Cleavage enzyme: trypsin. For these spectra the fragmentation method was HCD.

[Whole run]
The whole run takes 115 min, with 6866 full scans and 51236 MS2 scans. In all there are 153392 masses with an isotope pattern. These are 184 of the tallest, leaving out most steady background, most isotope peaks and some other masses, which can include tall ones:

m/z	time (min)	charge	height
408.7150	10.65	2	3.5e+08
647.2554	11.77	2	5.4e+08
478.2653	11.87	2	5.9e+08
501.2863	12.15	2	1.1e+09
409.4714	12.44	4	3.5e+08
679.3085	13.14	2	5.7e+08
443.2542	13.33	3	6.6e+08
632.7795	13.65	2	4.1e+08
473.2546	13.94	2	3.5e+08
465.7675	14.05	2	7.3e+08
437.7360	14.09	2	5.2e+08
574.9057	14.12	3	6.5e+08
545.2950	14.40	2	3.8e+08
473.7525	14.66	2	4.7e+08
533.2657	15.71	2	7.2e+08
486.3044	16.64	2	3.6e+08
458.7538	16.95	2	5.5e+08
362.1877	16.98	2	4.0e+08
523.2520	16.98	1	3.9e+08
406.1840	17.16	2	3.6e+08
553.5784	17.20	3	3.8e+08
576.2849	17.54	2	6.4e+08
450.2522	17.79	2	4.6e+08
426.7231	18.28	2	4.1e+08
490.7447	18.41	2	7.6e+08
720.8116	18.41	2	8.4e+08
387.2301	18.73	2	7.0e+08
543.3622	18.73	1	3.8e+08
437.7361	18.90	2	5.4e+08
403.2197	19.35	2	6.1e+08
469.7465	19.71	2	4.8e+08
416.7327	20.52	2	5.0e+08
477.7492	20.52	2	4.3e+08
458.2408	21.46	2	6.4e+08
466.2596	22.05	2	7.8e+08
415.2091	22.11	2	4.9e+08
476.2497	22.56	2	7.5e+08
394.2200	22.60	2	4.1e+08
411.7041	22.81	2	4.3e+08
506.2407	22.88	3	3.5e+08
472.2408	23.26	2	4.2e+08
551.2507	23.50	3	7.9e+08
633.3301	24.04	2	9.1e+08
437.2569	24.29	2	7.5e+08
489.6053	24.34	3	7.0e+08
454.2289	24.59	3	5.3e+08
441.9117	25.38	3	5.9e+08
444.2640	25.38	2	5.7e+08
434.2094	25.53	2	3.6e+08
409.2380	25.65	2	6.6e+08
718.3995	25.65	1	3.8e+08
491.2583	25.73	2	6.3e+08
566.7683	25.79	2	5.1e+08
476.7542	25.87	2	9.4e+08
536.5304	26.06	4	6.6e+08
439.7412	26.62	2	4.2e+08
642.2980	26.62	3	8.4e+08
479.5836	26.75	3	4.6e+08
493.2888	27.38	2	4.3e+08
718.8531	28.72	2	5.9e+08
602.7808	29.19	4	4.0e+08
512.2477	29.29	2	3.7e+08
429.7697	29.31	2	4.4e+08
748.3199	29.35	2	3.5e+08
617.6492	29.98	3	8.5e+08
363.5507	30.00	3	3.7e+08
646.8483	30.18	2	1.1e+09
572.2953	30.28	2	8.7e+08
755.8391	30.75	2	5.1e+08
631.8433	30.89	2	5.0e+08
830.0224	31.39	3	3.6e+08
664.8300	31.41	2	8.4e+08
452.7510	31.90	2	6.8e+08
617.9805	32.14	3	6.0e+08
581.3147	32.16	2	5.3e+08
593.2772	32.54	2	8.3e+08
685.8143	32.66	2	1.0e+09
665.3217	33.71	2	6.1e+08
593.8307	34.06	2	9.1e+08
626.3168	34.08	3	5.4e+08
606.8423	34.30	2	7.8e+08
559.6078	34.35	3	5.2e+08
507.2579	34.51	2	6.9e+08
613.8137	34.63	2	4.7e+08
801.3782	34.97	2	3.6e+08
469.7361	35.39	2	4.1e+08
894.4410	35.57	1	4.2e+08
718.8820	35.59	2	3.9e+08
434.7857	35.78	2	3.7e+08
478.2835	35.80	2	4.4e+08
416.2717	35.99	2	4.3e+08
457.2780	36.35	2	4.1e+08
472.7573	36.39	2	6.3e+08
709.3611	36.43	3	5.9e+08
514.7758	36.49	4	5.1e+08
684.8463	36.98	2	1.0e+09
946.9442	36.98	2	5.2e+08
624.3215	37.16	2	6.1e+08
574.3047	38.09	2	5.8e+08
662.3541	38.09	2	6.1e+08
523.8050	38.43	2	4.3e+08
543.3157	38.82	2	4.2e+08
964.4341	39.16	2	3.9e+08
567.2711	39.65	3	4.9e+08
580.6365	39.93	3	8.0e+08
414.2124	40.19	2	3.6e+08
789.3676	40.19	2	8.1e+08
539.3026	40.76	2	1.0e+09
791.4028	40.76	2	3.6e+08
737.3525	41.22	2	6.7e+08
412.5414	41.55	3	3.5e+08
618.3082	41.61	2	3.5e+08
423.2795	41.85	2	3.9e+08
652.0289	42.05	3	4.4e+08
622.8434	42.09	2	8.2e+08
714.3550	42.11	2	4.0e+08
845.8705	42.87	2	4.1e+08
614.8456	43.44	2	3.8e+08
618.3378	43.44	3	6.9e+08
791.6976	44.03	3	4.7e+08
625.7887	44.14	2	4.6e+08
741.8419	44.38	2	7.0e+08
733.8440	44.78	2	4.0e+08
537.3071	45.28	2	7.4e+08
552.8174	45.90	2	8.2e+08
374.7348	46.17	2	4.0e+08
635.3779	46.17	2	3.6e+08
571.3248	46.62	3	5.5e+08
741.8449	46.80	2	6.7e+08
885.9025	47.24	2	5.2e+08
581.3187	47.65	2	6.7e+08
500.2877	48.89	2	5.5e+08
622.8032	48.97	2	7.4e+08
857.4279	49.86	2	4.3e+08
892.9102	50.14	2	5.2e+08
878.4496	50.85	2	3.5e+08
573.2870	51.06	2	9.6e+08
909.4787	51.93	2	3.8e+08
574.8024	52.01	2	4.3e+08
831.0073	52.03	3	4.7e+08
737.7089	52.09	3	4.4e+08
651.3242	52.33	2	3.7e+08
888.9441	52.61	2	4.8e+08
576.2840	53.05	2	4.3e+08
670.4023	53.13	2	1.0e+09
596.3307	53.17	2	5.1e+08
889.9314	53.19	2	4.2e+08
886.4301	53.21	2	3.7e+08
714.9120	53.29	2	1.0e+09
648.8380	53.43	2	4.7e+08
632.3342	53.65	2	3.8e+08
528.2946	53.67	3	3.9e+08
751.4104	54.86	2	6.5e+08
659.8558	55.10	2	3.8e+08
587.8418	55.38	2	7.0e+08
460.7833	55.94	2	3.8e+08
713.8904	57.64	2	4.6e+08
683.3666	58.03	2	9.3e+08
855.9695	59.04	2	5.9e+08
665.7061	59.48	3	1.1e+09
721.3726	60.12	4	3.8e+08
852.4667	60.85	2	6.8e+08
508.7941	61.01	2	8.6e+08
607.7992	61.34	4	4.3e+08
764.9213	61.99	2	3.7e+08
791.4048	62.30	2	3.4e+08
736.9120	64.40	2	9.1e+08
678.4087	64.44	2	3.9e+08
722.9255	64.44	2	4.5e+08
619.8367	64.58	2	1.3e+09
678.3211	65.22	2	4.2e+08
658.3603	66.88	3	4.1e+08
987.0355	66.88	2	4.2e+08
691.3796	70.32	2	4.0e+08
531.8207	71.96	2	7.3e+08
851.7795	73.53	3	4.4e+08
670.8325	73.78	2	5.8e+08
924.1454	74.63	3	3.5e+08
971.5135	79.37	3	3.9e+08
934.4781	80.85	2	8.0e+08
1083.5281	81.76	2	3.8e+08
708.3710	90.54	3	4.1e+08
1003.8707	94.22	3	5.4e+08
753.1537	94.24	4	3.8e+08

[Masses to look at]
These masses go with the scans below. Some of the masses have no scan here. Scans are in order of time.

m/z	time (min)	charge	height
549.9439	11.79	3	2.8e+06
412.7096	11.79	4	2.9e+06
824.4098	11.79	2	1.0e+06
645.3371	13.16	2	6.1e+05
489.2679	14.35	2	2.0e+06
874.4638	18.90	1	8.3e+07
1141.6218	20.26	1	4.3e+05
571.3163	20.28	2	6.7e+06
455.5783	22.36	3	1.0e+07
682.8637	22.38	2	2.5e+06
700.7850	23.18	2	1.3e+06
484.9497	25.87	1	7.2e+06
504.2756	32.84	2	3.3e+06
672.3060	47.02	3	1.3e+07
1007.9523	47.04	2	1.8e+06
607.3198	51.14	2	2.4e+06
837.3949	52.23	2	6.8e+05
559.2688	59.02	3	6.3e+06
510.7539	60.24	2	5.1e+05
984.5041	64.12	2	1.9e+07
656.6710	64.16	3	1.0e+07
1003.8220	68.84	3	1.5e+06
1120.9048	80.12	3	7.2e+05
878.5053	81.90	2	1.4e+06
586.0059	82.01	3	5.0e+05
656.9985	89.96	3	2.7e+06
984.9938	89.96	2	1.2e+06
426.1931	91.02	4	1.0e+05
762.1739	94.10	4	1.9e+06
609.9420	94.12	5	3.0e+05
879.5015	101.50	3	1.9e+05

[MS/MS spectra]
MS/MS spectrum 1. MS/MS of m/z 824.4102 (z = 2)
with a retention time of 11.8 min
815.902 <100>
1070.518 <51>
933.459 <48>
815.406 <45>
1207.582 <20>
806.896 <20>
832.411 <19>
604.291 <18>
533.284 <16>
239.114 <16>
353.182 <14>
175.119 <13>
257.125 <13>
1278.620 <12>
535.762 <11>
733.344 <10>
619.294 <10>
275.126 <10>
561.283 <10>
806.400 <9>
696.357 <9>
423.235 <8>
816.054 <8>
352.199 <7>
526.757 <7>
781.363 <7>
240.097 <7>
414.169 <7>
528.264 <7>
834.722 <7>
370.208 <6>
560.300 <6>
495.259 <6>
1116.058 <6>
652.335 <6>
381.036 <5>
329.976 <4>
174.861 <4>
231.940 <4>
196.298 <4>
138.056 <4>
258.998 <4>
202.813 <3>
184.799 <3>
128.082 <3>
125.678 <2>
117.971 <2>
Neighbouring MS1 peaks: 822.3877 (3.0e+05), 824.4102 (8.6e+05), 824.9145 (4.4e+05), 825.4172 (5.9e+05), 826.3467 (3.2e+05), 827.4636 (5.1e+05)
Interpreted peaks:
175.12 y1+ +R
619.29 y5+
733.34 y6+ +N
832.41 y7+ +V
933.46 y8+ +T
1070.52 y9+ +H
535.76 y9++
1207.58 y10+ +H
604.29 y10++
1278.62 y11+ +A
696.36 y12++ +L
257.13 b2+ +QQ
370.21 b3+ +L
526.76 y9-H2O++
239.11 b2-H2O+
240.10 b2-NH3+
352.20 b3-H2O+
353.18 b3-NH3+
423.24 b4-H2O+
560.30 b5-H2O+
561.28 b5-NH3+
815.41 p-H2O++
815.90 p-NH3++
275.13 int HH
Proposed sequence: QQLAHHTVNGC[+57.0215]NLR
Certainty: 0.99
Not ruled out: none

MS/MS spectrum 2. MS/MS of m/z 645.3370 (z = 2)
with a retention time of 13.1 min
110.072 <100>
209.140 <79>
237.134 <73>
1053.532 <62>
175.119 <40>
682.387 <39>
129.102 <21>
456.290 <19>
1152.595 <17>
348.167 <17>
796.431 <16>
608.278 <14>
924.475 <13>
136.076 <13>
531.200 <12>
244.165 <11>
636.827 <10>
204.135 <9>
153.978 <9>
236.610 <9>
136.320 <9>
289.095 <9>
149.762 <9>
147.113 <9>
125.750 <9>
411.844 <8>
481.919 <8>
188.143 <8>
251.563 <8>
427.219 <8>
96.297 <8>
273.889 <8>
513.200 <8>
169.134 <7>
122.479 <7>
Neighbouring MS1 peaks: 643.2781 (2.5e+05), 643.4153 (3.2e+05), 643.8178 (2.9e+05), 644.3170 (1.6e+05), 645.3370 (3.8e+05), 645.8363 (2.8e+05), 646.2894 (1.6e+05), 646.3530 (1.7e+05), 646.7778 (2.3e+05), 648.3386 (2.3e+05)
Interpreted peaks:
175.12 y1+ +R
456.29 y4+ +PLA
682.39 y6+ +PE
796.43 y7+ +N
1053.53 y9+ +EQ
1152.60 y10+ +V
237.13 b2+ +HV
608.28 b5+ +EQN
348.17 b3-H2O+
209.14 a2+
110.07 Imm-H
Proposed sequence: HVEQNPEPLAR
Certainty: 0.99
Not ruled out: none

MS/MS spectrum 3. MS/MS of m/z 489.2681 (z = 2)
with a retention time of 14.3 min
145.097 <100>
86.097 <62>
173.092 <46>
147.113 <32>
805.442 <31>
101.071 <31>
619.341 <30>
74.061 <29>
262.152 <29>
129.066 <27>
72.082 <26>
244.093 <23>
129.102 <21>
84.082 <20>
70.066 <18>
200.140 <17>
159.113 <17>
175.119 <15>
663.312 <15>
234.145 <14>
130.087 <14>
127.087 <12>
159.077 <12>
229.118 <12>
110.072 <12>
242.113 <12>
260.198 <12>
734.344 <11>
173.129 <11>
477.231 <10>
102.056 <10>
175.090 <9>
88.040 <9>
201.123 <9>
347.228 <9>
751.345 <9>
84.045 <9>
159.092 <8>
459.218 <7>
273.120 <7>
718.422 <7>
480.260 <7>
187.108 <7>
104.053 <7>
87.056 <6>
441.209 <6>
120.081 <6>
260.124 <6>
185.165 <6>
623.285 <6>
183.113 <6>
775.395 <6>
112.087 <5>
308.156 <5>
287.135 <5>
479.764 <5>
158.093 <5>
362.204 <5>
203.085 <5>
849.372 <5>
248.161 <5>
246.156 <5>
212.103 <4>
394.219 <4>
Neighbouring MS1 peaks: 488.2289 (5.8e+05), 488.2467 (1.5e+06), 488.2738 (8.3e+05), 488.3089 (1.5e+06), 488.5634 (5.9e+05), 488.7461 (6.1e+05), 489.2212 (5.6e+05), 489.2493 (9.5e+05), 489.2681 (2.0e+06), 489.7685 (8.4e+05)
Interpreted peaks:
147.11 y1+ +K
234.15 y2+ +S
347.23 y3+ +L
619.34 y6+ +SNA
805.44 y8+ +SV
173.09 b2+ +TA
260.12 b3+ +S
129.10 y1-H2O+
130.09 y1-NH3+
394.22 y8-H2O++
242.11 b3-H2O+
74.06 a1+
145.10 a2+
480.26 p-H2O++
159.08 int AS
159.11 int SV-CO
173.13 int LS-CO
183.11 int LS-H2O
187.11 int SV
201.12 int LS
273.12 int SNA
72.08 Imm-V
84.08 Imm-K-NH3
86.10 Imm-L/I
87.06 Imm-N
Proposed sequence: TASVSNALSK
Certainty: 0.99
Not ruled out: none
Further peaks fit a co-eluting peptide: AGDAWDNTK/2 at m/z 489.22, with b2+ 129.07, b3+ 244.09, y2+ 248.16, y3+ 362.20, y4+ 477.23, y5+ 663.31, y6+ 734.34, y7+ 849.37

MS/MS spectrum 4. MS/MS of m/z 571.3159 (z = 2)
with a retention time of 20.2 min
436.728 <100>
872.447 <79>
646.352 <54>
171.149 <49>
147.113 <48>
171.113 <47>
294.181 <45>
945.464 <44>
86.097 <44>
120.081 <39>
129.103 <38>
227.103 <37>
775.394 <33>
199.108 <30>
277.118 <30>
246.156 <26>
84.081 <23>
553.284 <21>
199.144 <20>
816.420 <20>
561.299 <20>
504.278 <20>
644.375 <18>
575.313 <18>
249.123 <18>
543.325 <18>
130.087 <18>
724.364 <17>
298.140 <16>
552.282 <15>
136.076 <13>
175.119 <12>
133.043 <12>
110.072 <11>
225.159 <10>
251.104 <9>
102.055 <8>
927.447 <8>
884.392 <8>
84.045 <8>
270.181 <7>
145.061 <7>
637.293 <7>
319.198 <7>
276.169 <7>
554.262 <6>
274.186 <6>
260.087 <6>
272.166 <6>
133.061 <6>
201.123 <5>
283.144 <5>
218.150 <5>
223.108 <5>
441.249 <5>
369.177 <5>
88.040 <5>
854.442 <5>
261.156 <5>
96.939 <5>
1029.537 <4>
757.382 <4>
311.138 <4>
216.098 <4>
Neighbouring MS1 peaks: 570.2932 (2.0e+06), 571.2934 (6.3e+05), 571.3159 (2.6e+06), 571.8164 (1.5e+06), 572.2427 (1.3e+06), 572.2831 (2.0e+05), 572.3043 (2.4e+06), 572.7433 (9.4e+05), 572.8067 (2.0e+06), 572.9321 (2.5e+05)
Interpreted peaks:
147.11 y1+ +K
218.15 y2+ +A
319.20 y3+ +T
504.28 y5+ +GQ
575.31 y6+ +A
646.35 y7+ +A
775.39 y8+ +E
872.45 y9+ +P
436.73 y9++
171.11 b2+ +IG
270.18 b3+ +V
129.10 y1-H2O+
130.09 y1-NH3+
201.12 y2-NH3+
757.38 y8-H2O+
854.44 y9-H2O+
298.14 int PEA
369.18 int PEAA
554.26 int PEAAGQ
84.05 Imm-E-H2O
84.08 Imm-K-NH3
86.10 Imm-L/I
102.06 Imm-E
Proposed sequence: IGVPEAAGQTAK
Certainty: 0.99
Not ruled out: none

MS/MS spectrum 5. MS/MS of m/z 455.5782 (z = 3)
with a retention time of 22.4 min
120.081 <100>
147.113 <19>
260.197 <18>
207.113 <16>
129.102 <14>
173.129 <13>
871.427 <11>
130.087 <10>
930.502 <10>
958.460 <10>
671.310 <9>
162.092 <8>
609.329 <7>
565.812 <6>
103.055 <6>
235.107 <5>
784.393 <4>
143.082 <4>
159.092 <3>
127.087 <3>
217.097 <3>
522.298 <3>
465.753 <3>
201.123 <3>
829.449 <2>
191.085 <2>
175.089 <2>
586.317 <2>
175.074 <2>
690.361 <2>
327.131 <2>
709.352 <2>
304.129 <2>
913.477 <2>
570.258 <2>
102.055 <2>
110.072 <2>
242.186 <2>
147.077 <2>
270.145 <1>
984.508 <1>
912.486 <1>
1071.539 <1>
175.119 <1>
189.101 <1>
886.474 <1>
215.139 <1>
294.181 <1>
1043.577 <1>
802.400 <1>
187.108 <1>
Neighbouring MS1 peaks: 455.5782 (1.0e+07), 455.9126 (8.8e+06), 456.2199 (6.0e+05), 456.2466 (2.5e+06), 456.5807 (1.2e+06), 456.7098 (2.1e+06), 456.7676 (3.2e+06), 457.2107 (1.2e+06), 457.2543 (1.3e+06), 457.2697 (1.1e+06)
Interpreted peaks:
147.11 y1+ +K
260.20 y2+ +L
586.32 y5+ +PND
829.45 y7+ +SR
930.50 y8+ +T
465.75 y8++
1043.58 y9+ +I
522.30 y9++
565.81 y10++ +S
609.33 y11++ +S
235.11 b2+ +FS
129.10 y1-H2O+
130.09 y1-NH3+
242.19 y2-H2O+
912.49 y8-H2O+
913.48 y8-NH3+
217.10 b2-H2O+
304.13 b3-H2O+
207.11 a2+
173.13 int SI-CO
201.12 int SI
215.14 int IT
327.13 int PND
120.08 Imm-F
Proposed sequence: FSSITSRPNDLK
Certainty: 0.99
Not ruled out: none

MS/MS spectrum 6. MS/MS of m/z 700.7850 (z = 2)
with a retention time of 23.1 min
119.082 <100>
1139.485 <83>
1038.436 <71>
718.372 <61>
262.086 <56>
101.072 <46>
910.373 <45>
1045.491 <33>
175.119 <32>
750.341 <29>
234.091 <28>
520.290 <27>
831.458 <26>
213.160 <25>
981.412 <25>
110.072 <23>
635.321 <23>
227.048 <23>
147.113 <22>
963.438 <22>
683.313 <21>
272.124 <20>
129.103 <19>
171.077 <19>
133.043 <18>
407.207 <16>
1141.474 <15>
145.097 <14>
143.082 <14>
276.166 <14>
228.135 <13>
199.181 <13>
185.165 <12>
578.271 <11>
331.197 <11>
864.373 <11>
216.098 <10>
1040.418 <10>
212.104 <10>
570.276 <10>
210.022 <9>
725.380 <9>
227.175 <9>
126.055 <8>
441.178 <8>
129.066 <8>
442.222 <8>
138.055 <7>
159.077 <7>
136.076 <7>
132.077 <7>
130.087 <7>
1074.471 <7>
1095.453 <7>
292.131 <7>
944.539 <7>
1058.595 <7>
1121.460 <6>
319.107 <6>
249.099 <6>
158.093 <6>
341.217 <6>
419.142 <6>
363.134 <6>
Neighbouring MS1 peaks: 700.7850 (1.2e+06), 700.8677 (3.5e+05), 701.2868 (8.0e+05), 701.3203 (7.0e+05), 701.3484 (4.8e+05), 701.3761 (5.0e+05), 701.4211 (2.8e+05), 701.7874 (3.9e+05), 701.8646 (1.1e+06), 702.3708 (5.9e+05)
Interpreted peaks:
175.12 y1+ +R
276.17 y2+ +T
407.21 y3+ +M
520.29 y4+ +L
635.32 y5+ +D
750.34 y6+ +D
910.37 y7+ +C[+57.0215]
981.41 y8+ +A
1038.44 y9+ +G
1139.49 y10+ +T
262.09 b2+ +TC[+57.0215]
363.13 b3+ +T
158.09 y1-NH3+
1121.46 y10-H2O+
234.09 a2+
319.11 int C[+57.0215]TG
133.04 Imm-C(cam)
Proposed sequence: TC[+57.0215]TGAC[+57.0215]DDLMTR
Certainty: 0.99
Not ruled out: none

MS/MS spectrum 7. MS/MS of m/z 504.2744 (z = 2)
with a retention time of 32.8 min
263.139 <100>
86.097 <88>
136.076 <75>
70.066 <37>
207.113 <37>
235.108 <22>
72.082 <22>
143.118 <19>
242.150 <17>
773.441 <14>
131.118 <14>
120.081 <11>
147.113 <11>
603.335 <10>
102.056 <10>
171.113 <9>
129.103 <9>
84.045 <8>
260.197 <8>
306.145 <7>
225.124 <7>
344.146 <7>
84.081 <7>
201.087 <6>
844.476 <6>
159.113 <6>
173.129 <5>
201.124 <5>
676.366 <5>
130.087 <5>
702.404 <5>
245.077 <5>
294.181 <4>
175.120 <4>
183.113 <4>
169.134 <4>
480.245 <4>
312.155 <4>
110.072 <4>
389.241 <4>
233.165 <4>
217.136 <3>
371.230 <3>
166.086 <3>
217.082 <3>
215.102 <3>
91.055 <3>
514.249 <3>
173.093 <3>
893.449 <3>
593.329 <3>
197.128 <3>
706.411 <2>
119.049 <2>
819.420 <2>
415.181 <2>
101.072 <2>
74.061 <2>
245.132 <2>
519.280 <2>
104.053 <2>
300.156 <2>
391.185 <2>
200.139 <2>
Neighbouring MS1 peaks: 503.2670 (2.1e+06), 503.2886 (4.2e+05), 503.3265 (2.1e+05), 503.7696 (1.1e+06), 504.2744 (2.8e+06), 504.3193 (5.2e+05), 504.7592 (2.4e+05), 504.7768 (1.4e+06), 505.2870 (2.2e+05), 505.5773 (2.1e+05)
Interpreted peaks:
147.11 y1+ +K
260.20 y2+ +L
389.24 y3+ +E
603.34 y5+ +VD
702.40 y6+ +V
773.44 y7+ +A
844.48 y8+ +A
235.11 b2+ +YA
306.15 b3+ +A
129.10 y1-H2O+
130.09 y1-NH3+
371.23 y3-H2O+
207.11 a2+
143.12 int AV-CO
171.11 int AV
215.10 int VD
217.08 int DE-CO
242.15 int AAV
245.08 int DE
344.15 int VDE
72.08 Imm-V
84.05 Imm-E-H2O
84.08 Imm-K-NH3
86.10 Imm-L/I
102.06 Imm-E
136.08 Imm-Y
Proposed sequence: YAAVVDELK
Certainty: 0.99
Not ruled out: none

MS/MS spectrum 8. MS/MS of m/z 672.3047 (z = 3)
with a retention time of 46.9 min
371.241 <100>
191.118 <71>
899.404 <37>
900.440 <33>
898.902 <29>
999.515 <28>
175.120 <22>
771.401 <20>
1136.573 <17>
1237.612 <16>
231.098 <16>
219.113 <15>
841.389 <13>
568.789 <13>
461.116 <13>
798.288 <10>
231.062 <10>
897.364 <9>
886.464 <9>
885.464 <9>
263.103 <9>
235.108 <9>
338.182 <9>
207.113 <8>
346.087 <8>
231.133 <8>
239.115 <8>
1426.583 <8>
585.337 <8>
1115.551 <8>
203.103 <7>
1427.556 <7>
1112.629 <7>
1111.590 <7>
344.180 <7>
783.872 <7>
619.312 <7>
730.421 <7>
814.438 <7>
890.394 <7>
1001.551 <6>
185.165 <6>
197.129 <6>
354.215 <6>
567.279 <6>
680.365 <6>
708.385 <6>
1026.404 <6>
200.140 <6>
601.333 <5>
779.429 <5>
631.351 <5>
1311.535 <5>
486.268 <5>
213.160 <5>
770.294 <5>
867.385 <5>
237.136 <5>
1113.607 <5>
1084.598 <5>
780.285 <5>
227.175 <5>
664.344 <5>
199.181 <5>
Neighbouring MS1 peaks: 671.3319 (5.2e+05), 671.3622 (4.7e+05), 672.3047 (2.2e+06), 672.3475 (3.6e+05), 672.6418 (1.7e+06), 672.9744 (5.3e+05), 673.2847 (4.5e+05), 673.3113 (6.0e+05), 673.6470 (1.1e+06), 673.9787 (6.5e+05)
Interpreted peaks:
175.12 y1+ +R
371.24 y3+ +PV
486.27 y4+ +D
585.34 y5+ +V
771.40 y7+ +GE
900.44 y8+ +E
999.52 y9+ +V
1136.57 y10+ +H
568.79 y10++
1237.61 y11+ +T
619.31 y11++
783.87 y14++ +DDV
841.39 y15++ +D
898.90 y16++ +D
219.11 b2+ +AF
354.22 y3-NH3+
890.39 y16-NH3++
191.12 a2+
197.13 int PV
231.06 int DD
235.11 int FD-CO
237.14 int HV
239.12 int TH
263.10 int FD
338.18 int VTH
346.09 int DDD
461.12 int DDDD
899.40 y16++ iso1
Proposed sequence: AFDDDDVTHVEGEVDPVR
Certainty: 0.99
Not ruled out: none

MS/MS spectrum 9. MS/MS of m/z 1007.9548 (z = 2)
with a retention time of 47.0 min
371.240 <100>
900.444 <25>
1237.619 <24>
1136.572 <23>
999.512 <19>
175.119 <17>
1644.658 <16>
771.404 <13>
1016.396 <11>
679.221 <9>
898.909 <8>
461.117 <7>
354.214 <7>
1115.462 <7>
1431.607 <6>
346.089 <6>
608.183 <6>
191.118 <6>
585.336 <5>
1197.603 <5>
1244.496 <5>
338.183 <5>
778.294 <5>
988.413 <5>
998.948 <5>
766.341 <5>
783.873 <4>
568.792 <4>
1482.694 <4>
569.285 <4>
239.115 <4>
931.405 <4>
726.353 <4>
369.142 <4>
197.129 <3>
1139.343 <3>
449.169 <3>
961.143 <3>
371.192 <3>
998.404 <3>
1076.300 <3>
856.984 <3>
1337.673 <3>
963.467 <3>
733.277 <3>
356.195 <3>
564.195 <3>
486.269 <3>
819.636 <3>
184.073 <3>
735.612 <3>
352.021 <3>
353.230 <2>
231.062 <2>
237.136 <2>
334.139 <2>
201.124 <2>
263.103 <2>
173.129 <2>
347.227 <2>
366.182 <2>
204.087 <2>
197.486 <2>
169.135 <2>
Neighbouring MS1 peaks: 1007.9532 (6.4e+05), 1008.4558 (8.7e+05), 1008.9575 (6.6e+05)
The same neutral mass as scan 8, at another charge and at about the same time. Recurring here: that scan's y7+, y8+, y9+, y10+, y10++, y11+, y14++ and y16++.
Interpreted peaks:
175.12 y1+ +R
371.24 y3+ +PV
486.27 y4+ +D
585.34 y5+ +V
771.40 y7+ +GE
900.44 y8+ +E
999.51 y9+ +V
1136.57 y10+ +H
568.79 y10++
1237.62 y11+ +T
726.35 y13++ +DV
783.87 y14++ +D
898.91 y16++ +DD
334.14 b3+ +AFD
449.17 b4+ +D
564.20 b5+ +D
679.22 b6+ +D
778.29 b7+ +V
1016.40 b9+ +TH
1115.46 b10+ +V
1244.50 b11+ +E
1644.66 b15+
353.23 y3-H2O+
354.21 y3-NH3+
191.12 a2+
998.95 p-H2O++
169.14 int PV-CO
173.13 int VT-CO
197.13 int PV
201.12 int VT
231.06 int DD
237.14 int HV
239.12 int TH
263.10 int FD
338.18 int VTH
346.09 int DDD
461.12 int DDDD
Proposed sequence: AFDDDDVTHVEGEVDPVR
Certainty: 0.99
Not ruled out: none

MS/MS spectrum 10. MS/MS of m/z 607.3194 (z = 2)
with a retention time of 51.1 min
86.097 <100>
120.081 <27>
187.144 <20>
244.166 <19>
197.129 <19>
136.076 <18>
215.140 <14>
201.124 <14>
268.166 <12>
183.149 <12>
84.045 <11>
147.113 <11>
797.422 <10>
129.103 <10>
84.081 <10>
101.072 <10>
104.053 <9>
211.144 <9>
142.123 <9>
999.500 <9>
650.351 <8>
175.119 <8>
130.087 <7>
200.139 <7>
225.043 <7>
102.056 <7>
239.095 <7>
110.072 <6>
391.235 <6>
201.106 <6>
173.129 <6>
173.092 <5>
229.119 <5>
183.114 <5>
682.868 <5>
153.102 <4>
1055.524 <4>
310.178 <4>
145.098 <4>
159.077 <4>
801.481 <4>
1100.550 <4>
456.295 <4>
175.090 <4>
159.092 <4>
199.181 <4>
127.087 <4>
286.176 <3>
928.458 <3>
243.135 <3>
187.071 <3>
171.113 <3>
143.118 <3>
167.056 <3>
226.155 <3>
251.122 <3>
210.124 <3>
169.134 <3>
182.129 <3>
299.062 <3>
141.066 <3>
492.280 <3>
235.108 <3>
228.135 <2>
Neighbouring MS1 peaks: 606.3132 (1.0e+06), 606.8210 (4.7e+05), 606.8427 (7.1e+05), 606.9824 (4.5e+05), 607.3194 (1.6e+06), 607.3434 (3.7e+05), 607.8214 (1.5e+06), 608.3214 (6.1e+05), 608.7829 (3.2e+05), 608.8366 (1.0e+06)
Interpreted peaks:
147.11 y1+ +K
244.17 y2+ +P
391.24 y3+ +F
492.28 y4+ +T
650.35 y6+ +SA
797.42 y7+ +F
928.46 y8+ +M
999.50 y9+ +A
1100.55 y10+ +T
215.14 b2+ +IT
286.18 b3+ +A
129.10 y1-H2O+
130.09 y1-NH3+
226.16 y2-H2O+
197.13 b2-H2O+
268.17 b3-H2O+
187.14 a2+
141.07 int SA-H2O
145.10 int TA-CO
159.08 int SA
173.09 int TA
235.11 int FS
84.08 Imm-K-NH3
86.10 Imm-L/I
104.05 Imm-M
120.08 Imm-F
Proposed sequence: ITAMFSATFPK
Certainty: 0.99
Not ruled out: none

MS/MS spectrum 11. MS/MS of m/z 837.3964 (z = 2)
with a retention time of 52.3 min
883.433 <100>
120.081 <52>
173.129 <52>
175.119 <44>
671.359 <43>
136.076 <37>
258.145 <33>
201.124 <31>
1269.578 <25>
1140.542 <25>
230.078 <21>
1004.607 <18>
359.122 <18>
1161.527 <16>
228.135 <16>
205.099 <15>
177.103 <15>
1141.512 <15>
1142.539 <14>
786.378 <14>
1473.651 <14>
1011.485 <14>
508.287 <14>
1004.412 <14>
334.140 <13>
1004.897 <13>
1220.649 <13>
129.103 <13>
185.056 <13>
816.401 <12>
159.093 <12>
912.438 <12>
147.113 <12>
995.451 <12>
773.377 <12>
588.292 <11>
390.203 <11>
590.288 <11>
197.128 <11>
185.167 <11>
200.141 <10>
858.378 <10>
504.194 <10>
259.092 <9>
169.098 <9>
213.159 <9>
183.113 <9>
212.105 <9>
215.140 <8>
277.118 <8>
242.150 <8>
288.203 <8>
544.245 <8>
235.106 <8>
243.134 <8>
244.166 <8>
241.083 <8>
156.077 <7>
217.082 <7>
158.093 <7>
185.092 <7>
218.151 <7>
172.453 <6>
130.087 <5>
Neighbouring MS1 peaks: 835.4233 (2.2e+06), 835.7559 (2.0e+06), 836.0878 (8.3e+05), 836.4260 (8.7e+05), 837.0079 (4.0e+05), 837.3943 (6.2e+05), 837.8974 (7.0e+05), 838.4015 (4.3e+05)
Interpreted peaks:
175.12 y1+ +R
288.20 y2+ +L
508.29 y4+ +GY
671.36 y5+ +Y
786.38 y6+ +D
883.43 y7+ +P
1011.49 y8+ +Q
1140.54 y9+ +E
1269.58 y10+ +E
1473.65 y12+ +GF
201.12 b2+ +SL
258.15 b3+ +G
158.09 y1-NH3+
183.11 b2-H2O+
173.13 a2+
177.10 int GF-CO
205.10 int GF
241.08 int EE-H2O
259.09 int EE
277.12 int FE
334.14 int GFE
120.08 Imm-F
136.08 Imm-Y
Proposed sequence: SLGFEEQPDYGYLR
Certainty: 0.99
Not ruled out: none

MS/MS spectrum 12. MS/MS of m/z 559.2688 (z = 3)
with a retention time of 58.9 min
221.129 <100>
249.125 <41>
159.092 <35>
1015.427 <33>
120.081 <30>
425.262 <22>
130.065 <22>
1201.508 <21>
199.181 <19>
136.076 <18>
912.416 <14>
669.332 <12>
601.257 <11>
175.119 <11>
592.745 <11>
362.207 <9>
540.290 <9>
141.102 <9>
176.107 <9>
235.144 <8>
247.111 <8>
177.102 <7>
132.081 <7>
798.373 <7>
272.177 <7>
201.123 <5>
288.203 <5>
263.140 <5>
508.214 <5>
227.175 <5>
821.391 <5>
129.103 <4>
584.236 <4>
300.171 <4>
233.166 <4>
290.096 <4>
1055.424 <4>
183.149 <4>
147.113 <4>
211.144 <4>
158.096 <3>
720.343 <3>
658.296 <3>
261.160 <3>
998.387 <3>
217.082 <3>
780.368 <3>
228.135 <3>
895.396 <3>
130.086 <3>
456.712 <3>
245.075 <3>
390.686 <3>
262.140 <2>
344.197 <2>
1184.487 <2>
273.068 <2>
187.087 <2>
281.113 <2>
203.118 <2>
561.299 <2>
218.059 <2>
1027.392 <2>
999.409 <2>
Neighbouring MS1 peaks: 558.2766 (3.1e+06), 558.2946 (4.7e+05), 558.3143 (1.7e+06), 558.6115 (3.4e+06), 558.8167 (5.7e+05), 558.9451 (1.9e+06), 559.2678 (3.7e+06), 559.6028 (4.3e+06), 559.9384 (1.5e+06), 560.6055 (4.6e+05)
Interpreted peaks:
175.12 y1+ +R
288.20 y2+ +L
425.26 y3+ +H
540.29 y4+ +D
669.33 y5+ +E
798.37 y6+ +E
912.42 y7+ +N
456.71 y7++
1015.43 y8+ +C
508.21 y8++
1201.51 y9+ +W
601.26 y9++
249.13 b2+ +TF
362.21 b3+ +L
780.37 y6-H2O+
390.69 y6-H2O++
895.40 y7-NH3+
1184.49 y9-NH3+
592.75 y9-NH3++
344.20 b3-H2O+
221.13 a2+
199.18 int LI-CO
217.08 int ED-CO
218.06 int CN
227.18 int LI
233.17 int FL-CO
245.08 int ED
261.16 int FL
272.18 int IW-CO
290.10 int WC
300.17 int IW
120.08 Imm-F
159.09 Imm-W
Proposed sequence: TFLIWCNEEDHLR
Certainty: 0.99
Not ruled out: none

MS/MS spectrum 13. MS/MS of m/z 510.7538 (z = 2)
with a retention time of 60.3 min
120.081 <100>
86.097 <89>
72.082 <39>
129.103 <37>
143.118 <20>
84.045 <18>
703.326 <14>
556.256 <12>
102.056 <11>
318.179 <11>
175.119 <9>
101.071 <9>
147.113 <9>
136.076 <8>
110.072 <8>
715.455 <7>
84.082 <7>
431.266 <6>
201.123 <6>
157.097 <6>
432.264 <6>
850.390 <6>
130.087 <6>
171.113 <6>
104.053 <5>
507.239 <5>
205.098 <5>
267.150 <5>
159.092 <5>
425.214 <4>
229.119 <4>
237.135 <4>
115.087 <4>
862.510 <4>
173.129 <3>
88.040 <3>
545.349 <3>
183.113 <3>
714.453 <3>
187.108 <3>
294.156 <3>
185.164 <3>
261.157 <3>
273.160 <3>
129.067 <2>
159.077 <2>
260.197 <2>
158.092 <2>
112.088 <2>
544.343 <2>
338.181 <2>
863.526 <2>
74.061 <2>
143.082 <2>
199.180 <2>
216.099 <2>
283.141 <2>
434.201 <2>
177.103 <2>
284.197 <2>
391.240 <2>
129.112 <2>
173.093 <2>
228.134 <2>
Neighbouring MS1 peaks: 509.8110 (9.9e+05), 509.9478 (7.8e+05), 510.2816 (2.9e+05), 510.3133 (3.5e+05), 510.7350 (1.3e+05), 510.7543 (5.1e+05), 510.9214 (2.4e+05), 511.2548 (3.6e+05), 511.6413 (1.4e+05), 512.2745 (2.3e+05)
Interpreted peaks:
175.12 y1+ +R
338.18 y2+ +Y
425.21 y3+ +S
556.26 y4+ +M
703.33 y5+ +F
850.39 y6+ +F
171.11 b2+ +GL
318.18 b3+ +F
158.09 y1-NH3+
143.12 a2+
86.10 Imm-L/I
104.05 Imm-M
112.09 Imm-R-NH3
120.08 Imm-F
129.11 Imm-R
136.08 Imm-Y
Proposed sequence: GLFFMSYR
Certainty: 0.99
Not ruled out: none

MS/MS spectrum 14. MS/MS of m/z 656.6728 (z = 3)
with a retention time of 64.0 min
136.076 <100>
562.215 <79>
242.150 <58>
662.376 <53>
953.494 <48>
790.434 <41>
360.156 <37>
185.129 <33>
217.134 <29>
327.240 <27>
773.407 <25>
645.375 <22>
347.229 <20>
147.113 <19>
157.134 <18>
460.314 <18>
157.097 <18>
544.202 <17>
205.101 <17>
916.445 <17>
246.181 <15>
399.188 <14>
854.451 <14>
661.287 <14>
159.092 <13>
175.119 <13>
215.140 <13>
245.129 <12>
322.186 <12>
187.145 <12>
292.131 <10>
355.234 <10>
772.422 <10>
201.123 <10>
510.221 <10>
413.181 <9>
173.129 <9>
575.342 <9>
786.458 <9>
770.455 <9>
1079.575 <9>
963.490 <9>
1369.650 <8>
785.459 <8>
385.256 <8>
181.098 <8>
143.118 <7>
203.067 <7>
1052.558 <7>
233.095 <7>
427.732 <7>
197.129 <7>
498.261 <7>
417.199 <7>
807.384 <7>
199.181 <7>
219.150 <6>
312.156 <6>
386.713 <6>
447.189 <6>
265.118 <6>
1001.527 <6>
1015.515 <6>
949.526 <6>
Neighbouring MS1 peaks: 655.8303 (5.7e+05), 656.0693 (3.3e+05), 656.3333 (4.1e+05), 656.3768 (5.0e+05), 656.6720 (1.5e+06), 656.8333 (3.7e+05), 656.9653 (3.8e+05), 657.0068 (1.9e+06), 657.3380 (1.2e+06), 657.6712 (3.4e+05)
Interpreted peaks:
147.11 y1+ +K
246.18 y2+ +V
347.23 y3+ +T
460.31 y4+ +L
575.34 y5+ +D
662.38 y6+ +S
790.43 y7+ +Q
953.49 y8+ +Y
1052.56 y9+ +V
1369.65 y12+ +DSD
807.38 y14++ +PF
185.13 b2+ +IA
242.15 b3+ +G
355.23 b4+ +L
916.45 b9+
1015.52 b10+ +V
772.42 y7-H2O+
773.41 y7-NH3+
386.71 y7-H2O++
157.13 a2+
327.24 a4+
173.13 int TV-CO
187.15 int LT-CO
197.13 int LT-H2O
201.12 int TV
203.07 int DS
215.14 int LT
217.13 int PF-CO
245.13 int PF
292.13 int YQ
360.16 int PFD
417.20 int SDLT
447.19 int PFDS
562.22 int PFDSD
661.29 int PFDSDV
136.08 Imm-Y
Proposed sequence: IAGLPFDSDVYQSDLTVK
Certainty: 0.99
Not ruled out: none

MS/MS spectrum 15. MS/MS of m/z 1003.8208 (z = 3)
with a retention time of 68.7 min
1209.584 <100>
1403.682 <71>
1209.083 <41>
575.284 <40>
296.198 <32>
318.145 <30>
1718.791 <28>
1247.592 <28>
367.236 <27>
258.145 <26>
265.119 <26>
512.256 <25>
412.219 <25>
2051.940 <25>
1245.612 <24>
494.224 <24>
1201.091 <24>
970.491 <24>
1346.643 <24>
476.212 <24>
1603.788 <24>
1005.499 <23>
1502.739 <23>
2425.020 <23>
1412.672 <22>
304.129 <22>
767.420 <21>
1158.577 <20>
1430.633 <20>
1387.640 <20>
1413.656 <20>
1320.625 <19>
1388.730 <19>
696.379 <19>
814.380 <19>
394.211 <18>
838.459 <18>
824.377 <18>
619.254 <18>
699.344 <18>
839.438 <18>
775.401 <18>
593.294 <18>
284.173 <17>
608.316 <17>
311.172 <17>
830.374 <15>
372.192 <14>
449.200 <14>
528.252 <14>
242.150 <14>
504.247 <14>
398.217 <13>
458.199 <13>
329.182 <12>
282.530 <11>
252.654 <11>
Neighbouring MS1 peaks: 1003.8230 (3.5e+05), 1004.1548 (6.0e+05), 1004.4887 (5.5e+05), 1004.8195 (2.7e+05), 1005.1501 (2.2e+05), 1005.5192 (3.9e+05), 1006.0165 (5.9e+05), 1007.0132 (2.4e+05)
Interpreted peaks:
284.17 y2+ +HK
398.22 y3+ +N
512.26 y4+ +N
696.38 y6+ +AL
767.42 y7+ +A
838.46 y8+ +A
1245.61 y11+ +FEM
1346.64 y12+ +T
1403.68 y13+ +G
1502.74 y14+ +V
1603.79 y15+ +T
1718.79 y16+ +D
1209.08 y23++
494.22 b5+
593.29 b6+ +V
608.32 y5-NH3+
318.15 b3-H2O+
476.21 b5-H2O+
575.28 b6-H2O+
258.15 int TGV
296.20 int VPV
367.24 int PVVA
1209.58 y23++ iso1
Proposed sequence: ATYTGVPVVASNMDTVGTFEMAAALNNHK
Certainty: 0.99
Not ruled out: none

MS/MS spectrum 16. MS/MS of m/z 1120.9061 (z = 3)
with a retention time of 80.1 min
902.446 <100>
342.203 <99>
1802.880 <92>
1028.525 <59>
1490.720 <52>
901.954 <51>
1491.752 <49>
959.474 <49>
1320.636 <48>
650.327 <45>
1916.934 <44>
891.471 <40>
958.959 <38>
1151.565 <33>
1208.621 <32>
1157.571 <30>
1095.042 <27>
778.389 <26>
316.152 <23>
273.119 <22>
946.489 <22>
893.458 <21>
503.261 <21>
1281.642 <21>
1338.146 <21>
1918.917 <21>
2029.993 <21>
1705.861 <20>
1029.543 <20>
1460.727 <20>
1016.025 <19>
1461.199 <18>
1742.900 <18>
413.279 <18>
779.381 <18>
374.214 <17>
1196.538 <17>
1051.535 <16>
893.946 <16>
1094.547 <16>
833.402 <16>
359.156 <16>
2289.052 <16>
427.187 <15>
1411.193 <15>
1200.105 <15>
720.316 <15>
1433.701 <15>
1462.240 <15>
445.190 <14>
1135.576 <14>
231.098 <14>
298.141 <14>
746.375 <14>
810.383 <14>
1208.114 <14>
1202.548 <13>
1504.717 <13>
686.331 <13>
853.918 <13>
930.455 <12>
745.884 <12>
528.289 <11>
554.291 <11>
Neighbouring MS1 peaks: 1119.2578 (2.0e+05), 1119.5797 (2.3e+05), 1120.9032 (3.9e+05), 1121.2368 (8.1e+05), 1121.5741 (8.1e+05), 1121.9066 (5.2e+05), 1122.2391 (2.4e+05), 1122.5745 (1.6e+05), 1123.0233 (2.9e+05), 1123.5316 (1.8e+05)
Interpreted peaks:
374.21 y3+ +QAR
503.26 y4+ +E
650.33 y5+ +F
778.39 y6+ +Q
891.47 y7+ +L
1028.53 y8+ +H
1157.57 y9+ +E
1320.64 y10+ +Y
1433.70 y11+ +I
1490.72 y12+ +G
745.88 y12++
1705.86 y14+ +SQ
1802.88 y15+ +P
901.95 y15++
1916.93 y16+ +N
958.96 y16++
2029.99 y17+ +I
1094.55 y19++ +SA
1151.57 y20++ +N
1208.11 y21++ +L
1281.64 y22++ +F
1460.73 y25++ +TEQ
342.20 b3+ +IID
946.49 b8+
1742.90 b16+
231.10 int TE
273.12 int NSA
298.14 int DVT-H2O
316.15 int DVT
359.16 int TEQ
445.19 int DVTE
1095.04 y19++ iso1
1208.62 y21++ iso1
Proposed sequence: IIDVTEQFLNSAINPSQGIYEHLQFEQAR
Certainty: 0.99
Not ruled out: none

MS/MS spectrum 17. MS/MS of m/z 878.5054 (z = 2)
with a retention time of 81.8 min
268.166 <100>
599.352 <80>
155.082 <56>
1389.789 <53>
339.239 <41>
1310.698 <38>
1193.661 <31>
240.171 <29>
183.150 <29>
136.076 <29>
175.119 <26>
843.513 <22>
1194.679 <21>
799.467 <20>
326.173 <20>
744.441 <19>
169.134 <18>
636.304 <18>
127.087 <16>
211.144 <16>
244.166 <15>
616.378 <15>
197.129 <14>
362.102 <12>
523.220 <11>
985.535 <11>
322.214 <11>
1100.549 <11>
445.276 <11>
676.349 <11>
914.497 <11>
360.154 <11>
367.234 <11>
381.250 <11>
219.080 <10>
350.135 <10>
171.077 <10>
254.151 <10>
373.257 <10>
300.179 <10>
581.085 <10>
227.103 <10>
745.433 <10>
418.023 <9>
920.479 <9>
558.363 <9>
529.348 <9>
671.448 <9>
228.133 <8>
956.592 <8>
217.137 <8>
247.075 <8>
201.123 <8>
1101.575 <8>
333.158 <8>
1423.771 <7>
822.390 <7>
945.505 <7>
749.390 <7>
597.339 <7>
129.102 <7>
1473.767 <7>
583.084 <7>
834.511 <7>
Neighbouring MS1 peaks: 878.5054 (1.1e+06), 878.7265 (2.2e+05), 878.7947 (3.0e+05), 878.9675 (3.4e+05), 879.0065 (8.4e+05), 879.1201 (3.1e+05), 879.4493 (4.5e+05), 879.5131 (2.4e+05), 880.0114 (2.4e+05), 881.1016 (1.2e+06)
Interpreted peaks:
445.28 y5+
558.36 y6+ +I
671.45 y7+ +I
834.51 y8+ +Y
1193.66 y11+ +PDF
597.34 y11++
1389.79 y13+ +PV
155.08 b2+ +GP
268.17 b3+ +L
367.23 b4+ +V
129.10 y1-H2O+
127.09 a2+
240.17 a3+
339.24 a4+
360.15 int PDF
523.22 int PDFY
636.30 int PDFYI
749.39 int PDFYII
136.08 Imm-Y
Proposed sequence: GPLVPVPDFYIIGLAGK
Certainty: 0.99
Not ruled out: none

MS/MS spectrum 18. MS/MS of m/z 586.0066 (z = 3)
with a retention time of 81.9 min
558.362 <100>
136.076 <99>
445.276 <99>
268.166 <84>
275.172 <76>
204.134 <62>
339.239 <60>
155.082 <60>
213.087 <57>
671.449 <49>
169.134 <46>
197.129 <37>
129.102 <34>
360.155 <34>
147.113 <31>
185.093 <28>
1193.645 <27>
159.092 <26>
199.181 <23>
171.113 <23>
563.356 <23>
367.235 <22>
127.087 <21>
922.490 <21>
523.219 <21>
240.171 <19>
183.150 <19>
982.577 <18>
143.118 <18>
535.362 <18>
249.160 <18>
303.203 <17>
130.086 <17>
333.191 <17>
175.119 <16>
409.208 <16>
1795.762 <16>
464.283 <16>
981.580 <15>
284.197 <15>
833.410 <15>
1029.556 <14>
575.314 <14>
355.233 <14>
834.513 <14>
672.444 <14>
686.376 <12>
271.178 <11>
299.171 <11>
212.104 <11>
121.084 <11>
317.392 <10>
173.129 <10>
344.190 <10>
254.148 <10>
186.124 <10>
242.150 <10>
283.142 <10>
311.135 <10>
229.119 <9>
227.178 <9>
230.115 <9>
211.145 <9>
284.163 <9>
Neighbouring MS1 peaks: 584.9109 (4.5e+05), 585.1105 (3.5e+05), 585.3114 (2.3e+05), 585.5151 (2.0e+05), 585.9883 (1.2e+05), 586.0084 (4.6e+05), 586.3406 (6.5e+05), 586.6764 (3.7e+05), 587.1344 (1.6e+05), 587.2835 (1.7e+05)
Same neutral mass as scan 17, at another charge and at about the same time. The peaks in common include that scan's b2+, b3+, b4+, y5+, y6+, y7+, y8+ and y11+.
Interpreted peaks:
147.11 y1+ +K
204.13 y2+ +G
275.17 y3+ +A
445.28 y5+ +GL
558.36 y6+ +I
671.45 y7+ +I
834.51 y8+ +Y
981.58 y9+ +F
1193.65 y11+ +PD
155.08 b2+ +GP
268.17 b3+ +L
367.24 b4+ +V
464.28 b5+ +P
563.36 b6+ +V
129.10 y1-H2O+
130.09 y1-NH3+
186.12 y2-H2O+
127.09 a2+
240.17 a3+
339.24 a4+
535.36 a6+
143.12 int IG-CO
169.13 int VP-CO
171.11 int IG
183.15 int PL-CO
185.09 int PD-CO
197.13 int VP
199.18 int II-CO
211.15 int PL
213.09 int PD
227.18 int II
242.15 int GLA
284.20 int IIG
299.17 int GLAG
355.23 int IGLA
360.16 int PDF
409.21 int PVPD
523.22 int PDFY
136.08 Imm-Y
982.58 y9+ iso1
Proposed sequence: GPLVPVPDFYIIGLAGK
Certainty: 0.99
Not ruled out: none

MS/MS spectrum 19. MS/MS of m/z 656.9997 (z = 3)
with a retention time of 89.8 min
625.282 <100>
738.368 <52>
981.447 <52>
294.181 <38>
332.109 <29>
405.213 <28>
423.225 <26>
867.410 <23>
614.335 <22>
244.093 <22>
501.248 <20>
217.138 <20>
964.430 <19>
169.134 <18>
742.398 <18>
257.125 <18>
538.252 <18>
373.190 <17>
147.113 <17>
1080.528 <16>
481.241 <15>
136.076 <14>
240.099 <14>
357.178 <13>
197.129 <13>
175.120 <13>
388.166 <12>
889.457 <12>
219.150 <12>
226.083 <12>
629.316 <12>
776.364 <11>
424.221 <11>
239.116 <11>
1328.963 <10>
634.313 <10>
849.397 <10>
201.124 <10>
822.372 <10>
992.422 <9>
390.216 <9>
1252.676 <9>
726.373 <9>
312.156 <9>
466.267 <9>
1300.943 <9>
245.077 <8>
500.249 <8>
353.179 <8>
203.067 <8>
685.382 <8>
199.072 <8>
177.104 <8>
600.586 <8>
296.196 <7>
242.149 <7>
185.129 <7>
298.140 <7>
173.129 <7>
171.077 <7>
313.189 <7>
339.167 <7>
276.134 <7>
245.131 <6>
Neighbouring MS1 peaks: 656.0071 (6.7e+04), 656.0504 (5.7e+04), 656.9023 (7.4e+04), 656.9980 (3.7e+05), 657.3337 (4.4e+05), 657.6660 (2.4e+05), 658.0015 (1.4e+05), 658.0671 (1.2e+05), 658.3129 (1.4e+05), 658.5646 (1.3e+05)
Interpreted peaks:
147.11 y1+ +K
294.18 y2+ +F
423.23 y3+ +E
538.25 y4+ +D
625.28 y5+ +S
738.37 y6+ +I
867.41 y7+ +E
981.45 y8+ +N
1080.53 y9+ +V
245.13 b2+ +LM
373.19 b3+ +Q
501.25 b4+ +Q
614.34 b5+ +I
685.38 b6+ +A
742.40 b7+ +G
889.46 b8+ +F
405.21 y3-H2O+
849.40 y7-H2O+
964.43 y8-NH3+
217.14 a2+
173.13 int IS-CO
185.13 int IA
201.12 int IS
203.07 int SD
226.08 int NE-H2O
242.15 int QI
244.09 int NE
245.08 int DE
257.13 int QQ
276.13 int AGF
313.19 int QIA
332.11 int SDE
339.17 int NEI-H2O
357.18 int NEI
388.17 int MQQ
Proposed sequence: LMQQIAGFVNEISDEFK
Certainty: 0.99
Not ruled out: none

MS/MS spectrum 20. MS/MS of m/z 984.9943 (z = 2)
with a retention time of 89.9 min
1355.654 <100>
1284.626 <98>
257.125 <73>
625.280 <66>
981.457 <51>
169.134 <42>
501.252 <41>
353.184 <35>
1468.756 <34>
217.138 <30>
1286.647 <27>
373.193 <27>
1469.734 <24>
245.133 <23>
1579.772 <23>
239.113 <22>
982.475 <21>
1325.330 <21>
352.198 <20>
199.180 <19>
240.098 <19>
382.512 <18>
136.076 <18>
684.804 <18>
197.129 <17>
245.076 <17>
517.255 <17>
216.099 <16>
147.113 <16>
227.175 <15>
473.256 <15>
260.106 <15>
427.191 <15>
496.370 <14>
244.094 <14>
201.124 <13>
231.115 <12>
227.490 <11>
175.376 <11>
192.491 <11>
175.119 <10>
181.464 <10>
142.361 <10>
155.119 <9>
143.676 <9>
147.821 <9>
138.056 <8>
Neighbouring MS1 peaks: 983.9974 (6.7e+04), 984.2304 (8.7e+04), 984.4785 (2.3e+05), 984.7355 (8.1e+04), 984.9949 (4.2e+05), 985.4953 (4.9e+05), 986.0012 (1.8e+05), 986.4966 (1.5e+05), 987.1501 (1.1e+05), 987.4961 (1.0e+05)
The same neutral mass as scan 19, in a different charge state and at about the same time. Recurring here: scan 19's b2+, b3+, b4+, y1+, y5+ and y8+.
Interpreted peaks:
147.11 y1+ +K
625.28 y5+
981.46 y8+ +NEI
1284.63 y11+ +GFV
1355.65 y12+ +A
1468.76 y13+ +I
245.13 b2+ +LM
373.19 b3+ +Q
501.25 b4+ +Q
1579.77 y14-NH3+
217.14 a2+
473.26 a4+
201.12 int IS
216.10 int NE-CO
244.09 int NE
245.08 int DE
257.13 int QQ
260.11 int MQ
Proposed sequence: LMQQIAGFVNEISDEFK
Certainty: 0.99
Not ruled out: none

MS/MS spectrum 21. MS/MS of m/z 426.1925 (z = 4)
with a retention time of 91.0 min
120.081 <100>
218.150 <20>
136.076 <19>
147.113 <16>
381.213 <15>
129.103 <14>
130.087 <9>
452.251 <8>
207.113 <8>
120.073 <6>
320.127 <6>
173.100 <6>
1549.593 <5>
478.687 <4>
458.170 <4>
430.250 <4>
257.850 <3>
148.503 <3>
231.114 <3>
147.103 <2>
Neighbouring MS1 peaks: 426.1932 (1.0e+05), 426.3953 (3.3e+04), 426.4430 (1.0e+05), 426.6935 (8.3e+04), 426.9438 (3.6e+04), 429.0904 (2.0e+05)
Interpreted peaks: -
Proposed sequence: unknown

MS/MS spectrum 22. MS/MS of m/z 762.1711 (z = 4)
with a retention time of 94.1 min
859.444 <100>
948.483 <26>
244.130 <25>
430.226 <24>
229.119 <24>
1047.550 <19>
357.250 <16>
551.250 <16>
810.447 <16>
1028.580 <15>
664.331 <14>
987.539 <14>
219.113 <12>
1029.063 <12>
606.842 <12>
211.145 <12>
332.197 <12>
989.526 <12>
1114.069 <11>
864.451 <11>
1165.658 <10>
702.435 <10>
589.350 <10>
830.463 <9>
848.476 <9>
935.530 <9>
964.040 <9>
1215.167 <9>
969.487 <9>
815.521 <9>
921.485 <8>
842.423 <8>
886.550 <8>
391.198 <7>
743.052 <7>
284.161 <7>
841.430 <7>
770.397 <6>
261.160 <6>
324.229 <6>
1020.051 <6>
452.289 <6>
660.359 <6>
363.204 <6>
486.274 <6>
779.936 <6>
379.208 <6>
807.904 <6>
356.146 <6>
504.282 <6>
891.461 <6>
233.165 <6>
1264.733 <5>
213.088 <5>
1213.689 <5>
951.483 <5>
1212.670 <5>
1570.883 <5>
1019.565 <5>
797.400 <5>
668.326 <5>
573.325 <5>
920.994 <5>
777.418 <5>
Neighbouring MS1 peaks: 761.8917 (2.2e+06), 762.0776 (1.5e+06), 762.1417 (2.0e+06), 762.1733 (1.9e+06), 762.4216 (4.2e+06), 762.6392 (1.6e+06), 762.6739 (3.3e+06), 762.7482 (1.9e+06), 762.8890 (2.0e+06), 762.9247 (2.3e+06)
Interpreted peaks:
859.44 y8+
430.23 y8++
987.54 y9+ +K
807.90 y16++
864.45 y17++ +L
920.99 y18++ +I
989.53 y19++ +H
1215.17 y23++
810.45 y23+++
244.13 b3+ +TAA
391.20 b4+ +F
504.28 b5+ +L
841.43 y8-H2O+
842.42 y8-NH3+
486.27 b5-H2O+
363.20 a4+
324.23 int LLP
332.20 int AFL
379.21 int IQH
452.29 int PIIQ
589.35 int PIIQH
702.44 int PIIQHI
Proposed sequence: TAAFLLPIIQHILAGGPDMVKPPAFTNGR
Certainty: 0.90
Not ruled out: none
Further peaks fit a co-eluting peptide: VTTPEEIAQVATISANGDTVVGNLISDAMK/4 at m/z 761.89, with y5+ 551.25, y6+ 664.33, b7+ 770.40, y7+ 777.42, y8+ 891.46, y9+ 948.48, b9+ 969.49, y10+ 1047.55

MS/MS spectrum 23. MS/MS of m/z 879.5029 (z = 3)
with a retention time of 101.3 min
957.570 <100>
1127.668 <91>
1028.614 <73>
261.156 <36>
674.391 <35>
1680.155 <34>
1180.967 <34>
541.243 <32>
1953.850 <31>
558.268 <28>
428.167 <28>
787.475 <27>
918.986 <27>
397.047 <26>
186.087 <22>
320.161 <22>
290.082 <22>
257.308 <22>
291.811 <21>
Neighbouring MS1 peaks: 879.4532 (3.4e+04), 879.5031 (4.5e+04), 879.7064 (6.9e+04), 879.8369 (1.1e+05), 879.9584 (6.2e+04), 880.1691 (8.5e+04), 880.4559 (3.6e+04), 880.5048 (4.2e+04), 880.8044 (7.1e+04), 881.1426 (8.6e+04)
Interpreted peaks:
674.39 y6+
787.48 y7+ +I
957.57 y9+ +GI
1028.61 y10+ +A
1127.67 y11+ +V
558.27 b6+
428.17 b5-NH3+
541.24 b6-NH3+
186.09 int NA
Proposed sequence: AMAGNIIPAIASTNAIVAGIIVTEAVR
Certainty: 0.60
Not ruled out: none

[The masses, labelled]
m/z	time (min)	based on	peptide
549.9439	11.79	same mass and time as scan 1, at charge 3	QQLAHHTVNGC[+57.0215]NLR
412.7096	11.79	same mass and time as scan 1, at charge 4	QQLAHHTVNGC[+57.0215]NLR
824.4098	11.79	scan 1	QQLAHHTVNGC[+57.0215]NLR
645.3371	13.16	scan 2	HVEQNPEPLAR
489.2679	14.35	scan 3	TASVSNALSK
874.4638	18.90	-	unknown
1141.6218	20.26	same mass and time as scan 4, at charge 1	IGVPEAAGQTAK
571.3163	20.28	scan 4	IGVPEAAGQTAK
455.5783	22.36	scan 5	FSSITSRPNDLK
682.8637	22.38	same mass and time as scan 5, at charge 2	FSSITSRPNDLK
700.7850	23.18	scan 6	TC[+57.0215]TGAC[+57.0215]DDLMTR
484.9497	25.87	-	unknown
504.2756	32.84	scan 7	YAAVVDELK
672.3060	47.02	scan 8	AFDDDDVTHVEGEVDPVR
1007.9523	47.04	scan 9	AFDDDDVTHVEGEVDPVR
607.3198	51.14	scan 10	ITAMFSATFPK
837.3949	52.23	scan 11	SLGFEEQPDYGYLR
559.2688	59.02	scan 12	TFLIWCNEEDHLR
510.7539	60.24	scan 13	GLFFMSYR
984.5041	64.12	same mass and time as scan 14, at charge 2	IAGLPFDSDVYQSDLTVK
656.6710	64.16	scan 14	IAGLPFDSDVYQSDLTVK
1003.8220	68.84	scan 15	ATYTGVPVVASNMDTVGTFEMAAALNNHK
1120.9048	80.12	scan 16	IIDVTEQFLNSAINPSQGIYEHLQFEQAR
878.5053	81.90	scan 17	GPLVPVPDFYIIGLAGK
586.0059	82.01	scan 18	GPLVPVPDFYIIGLAGK
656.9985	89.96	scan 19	LMQQIAGFVNEISDEFK
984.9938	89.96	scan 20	LMQQIAGFVNEISDEFK
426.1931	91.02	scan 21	unknown
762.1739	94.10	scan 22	TAAFLLPIIQHILAGGPDMVKPPAFTNGR
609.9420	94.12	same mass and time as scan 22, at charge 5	TAAFLLPIIQHILAGGPDMVKPPAFTNGR
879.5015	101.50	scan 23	AMAGNIIPAIASTNAIVAGIIVTEAVR (uncertain)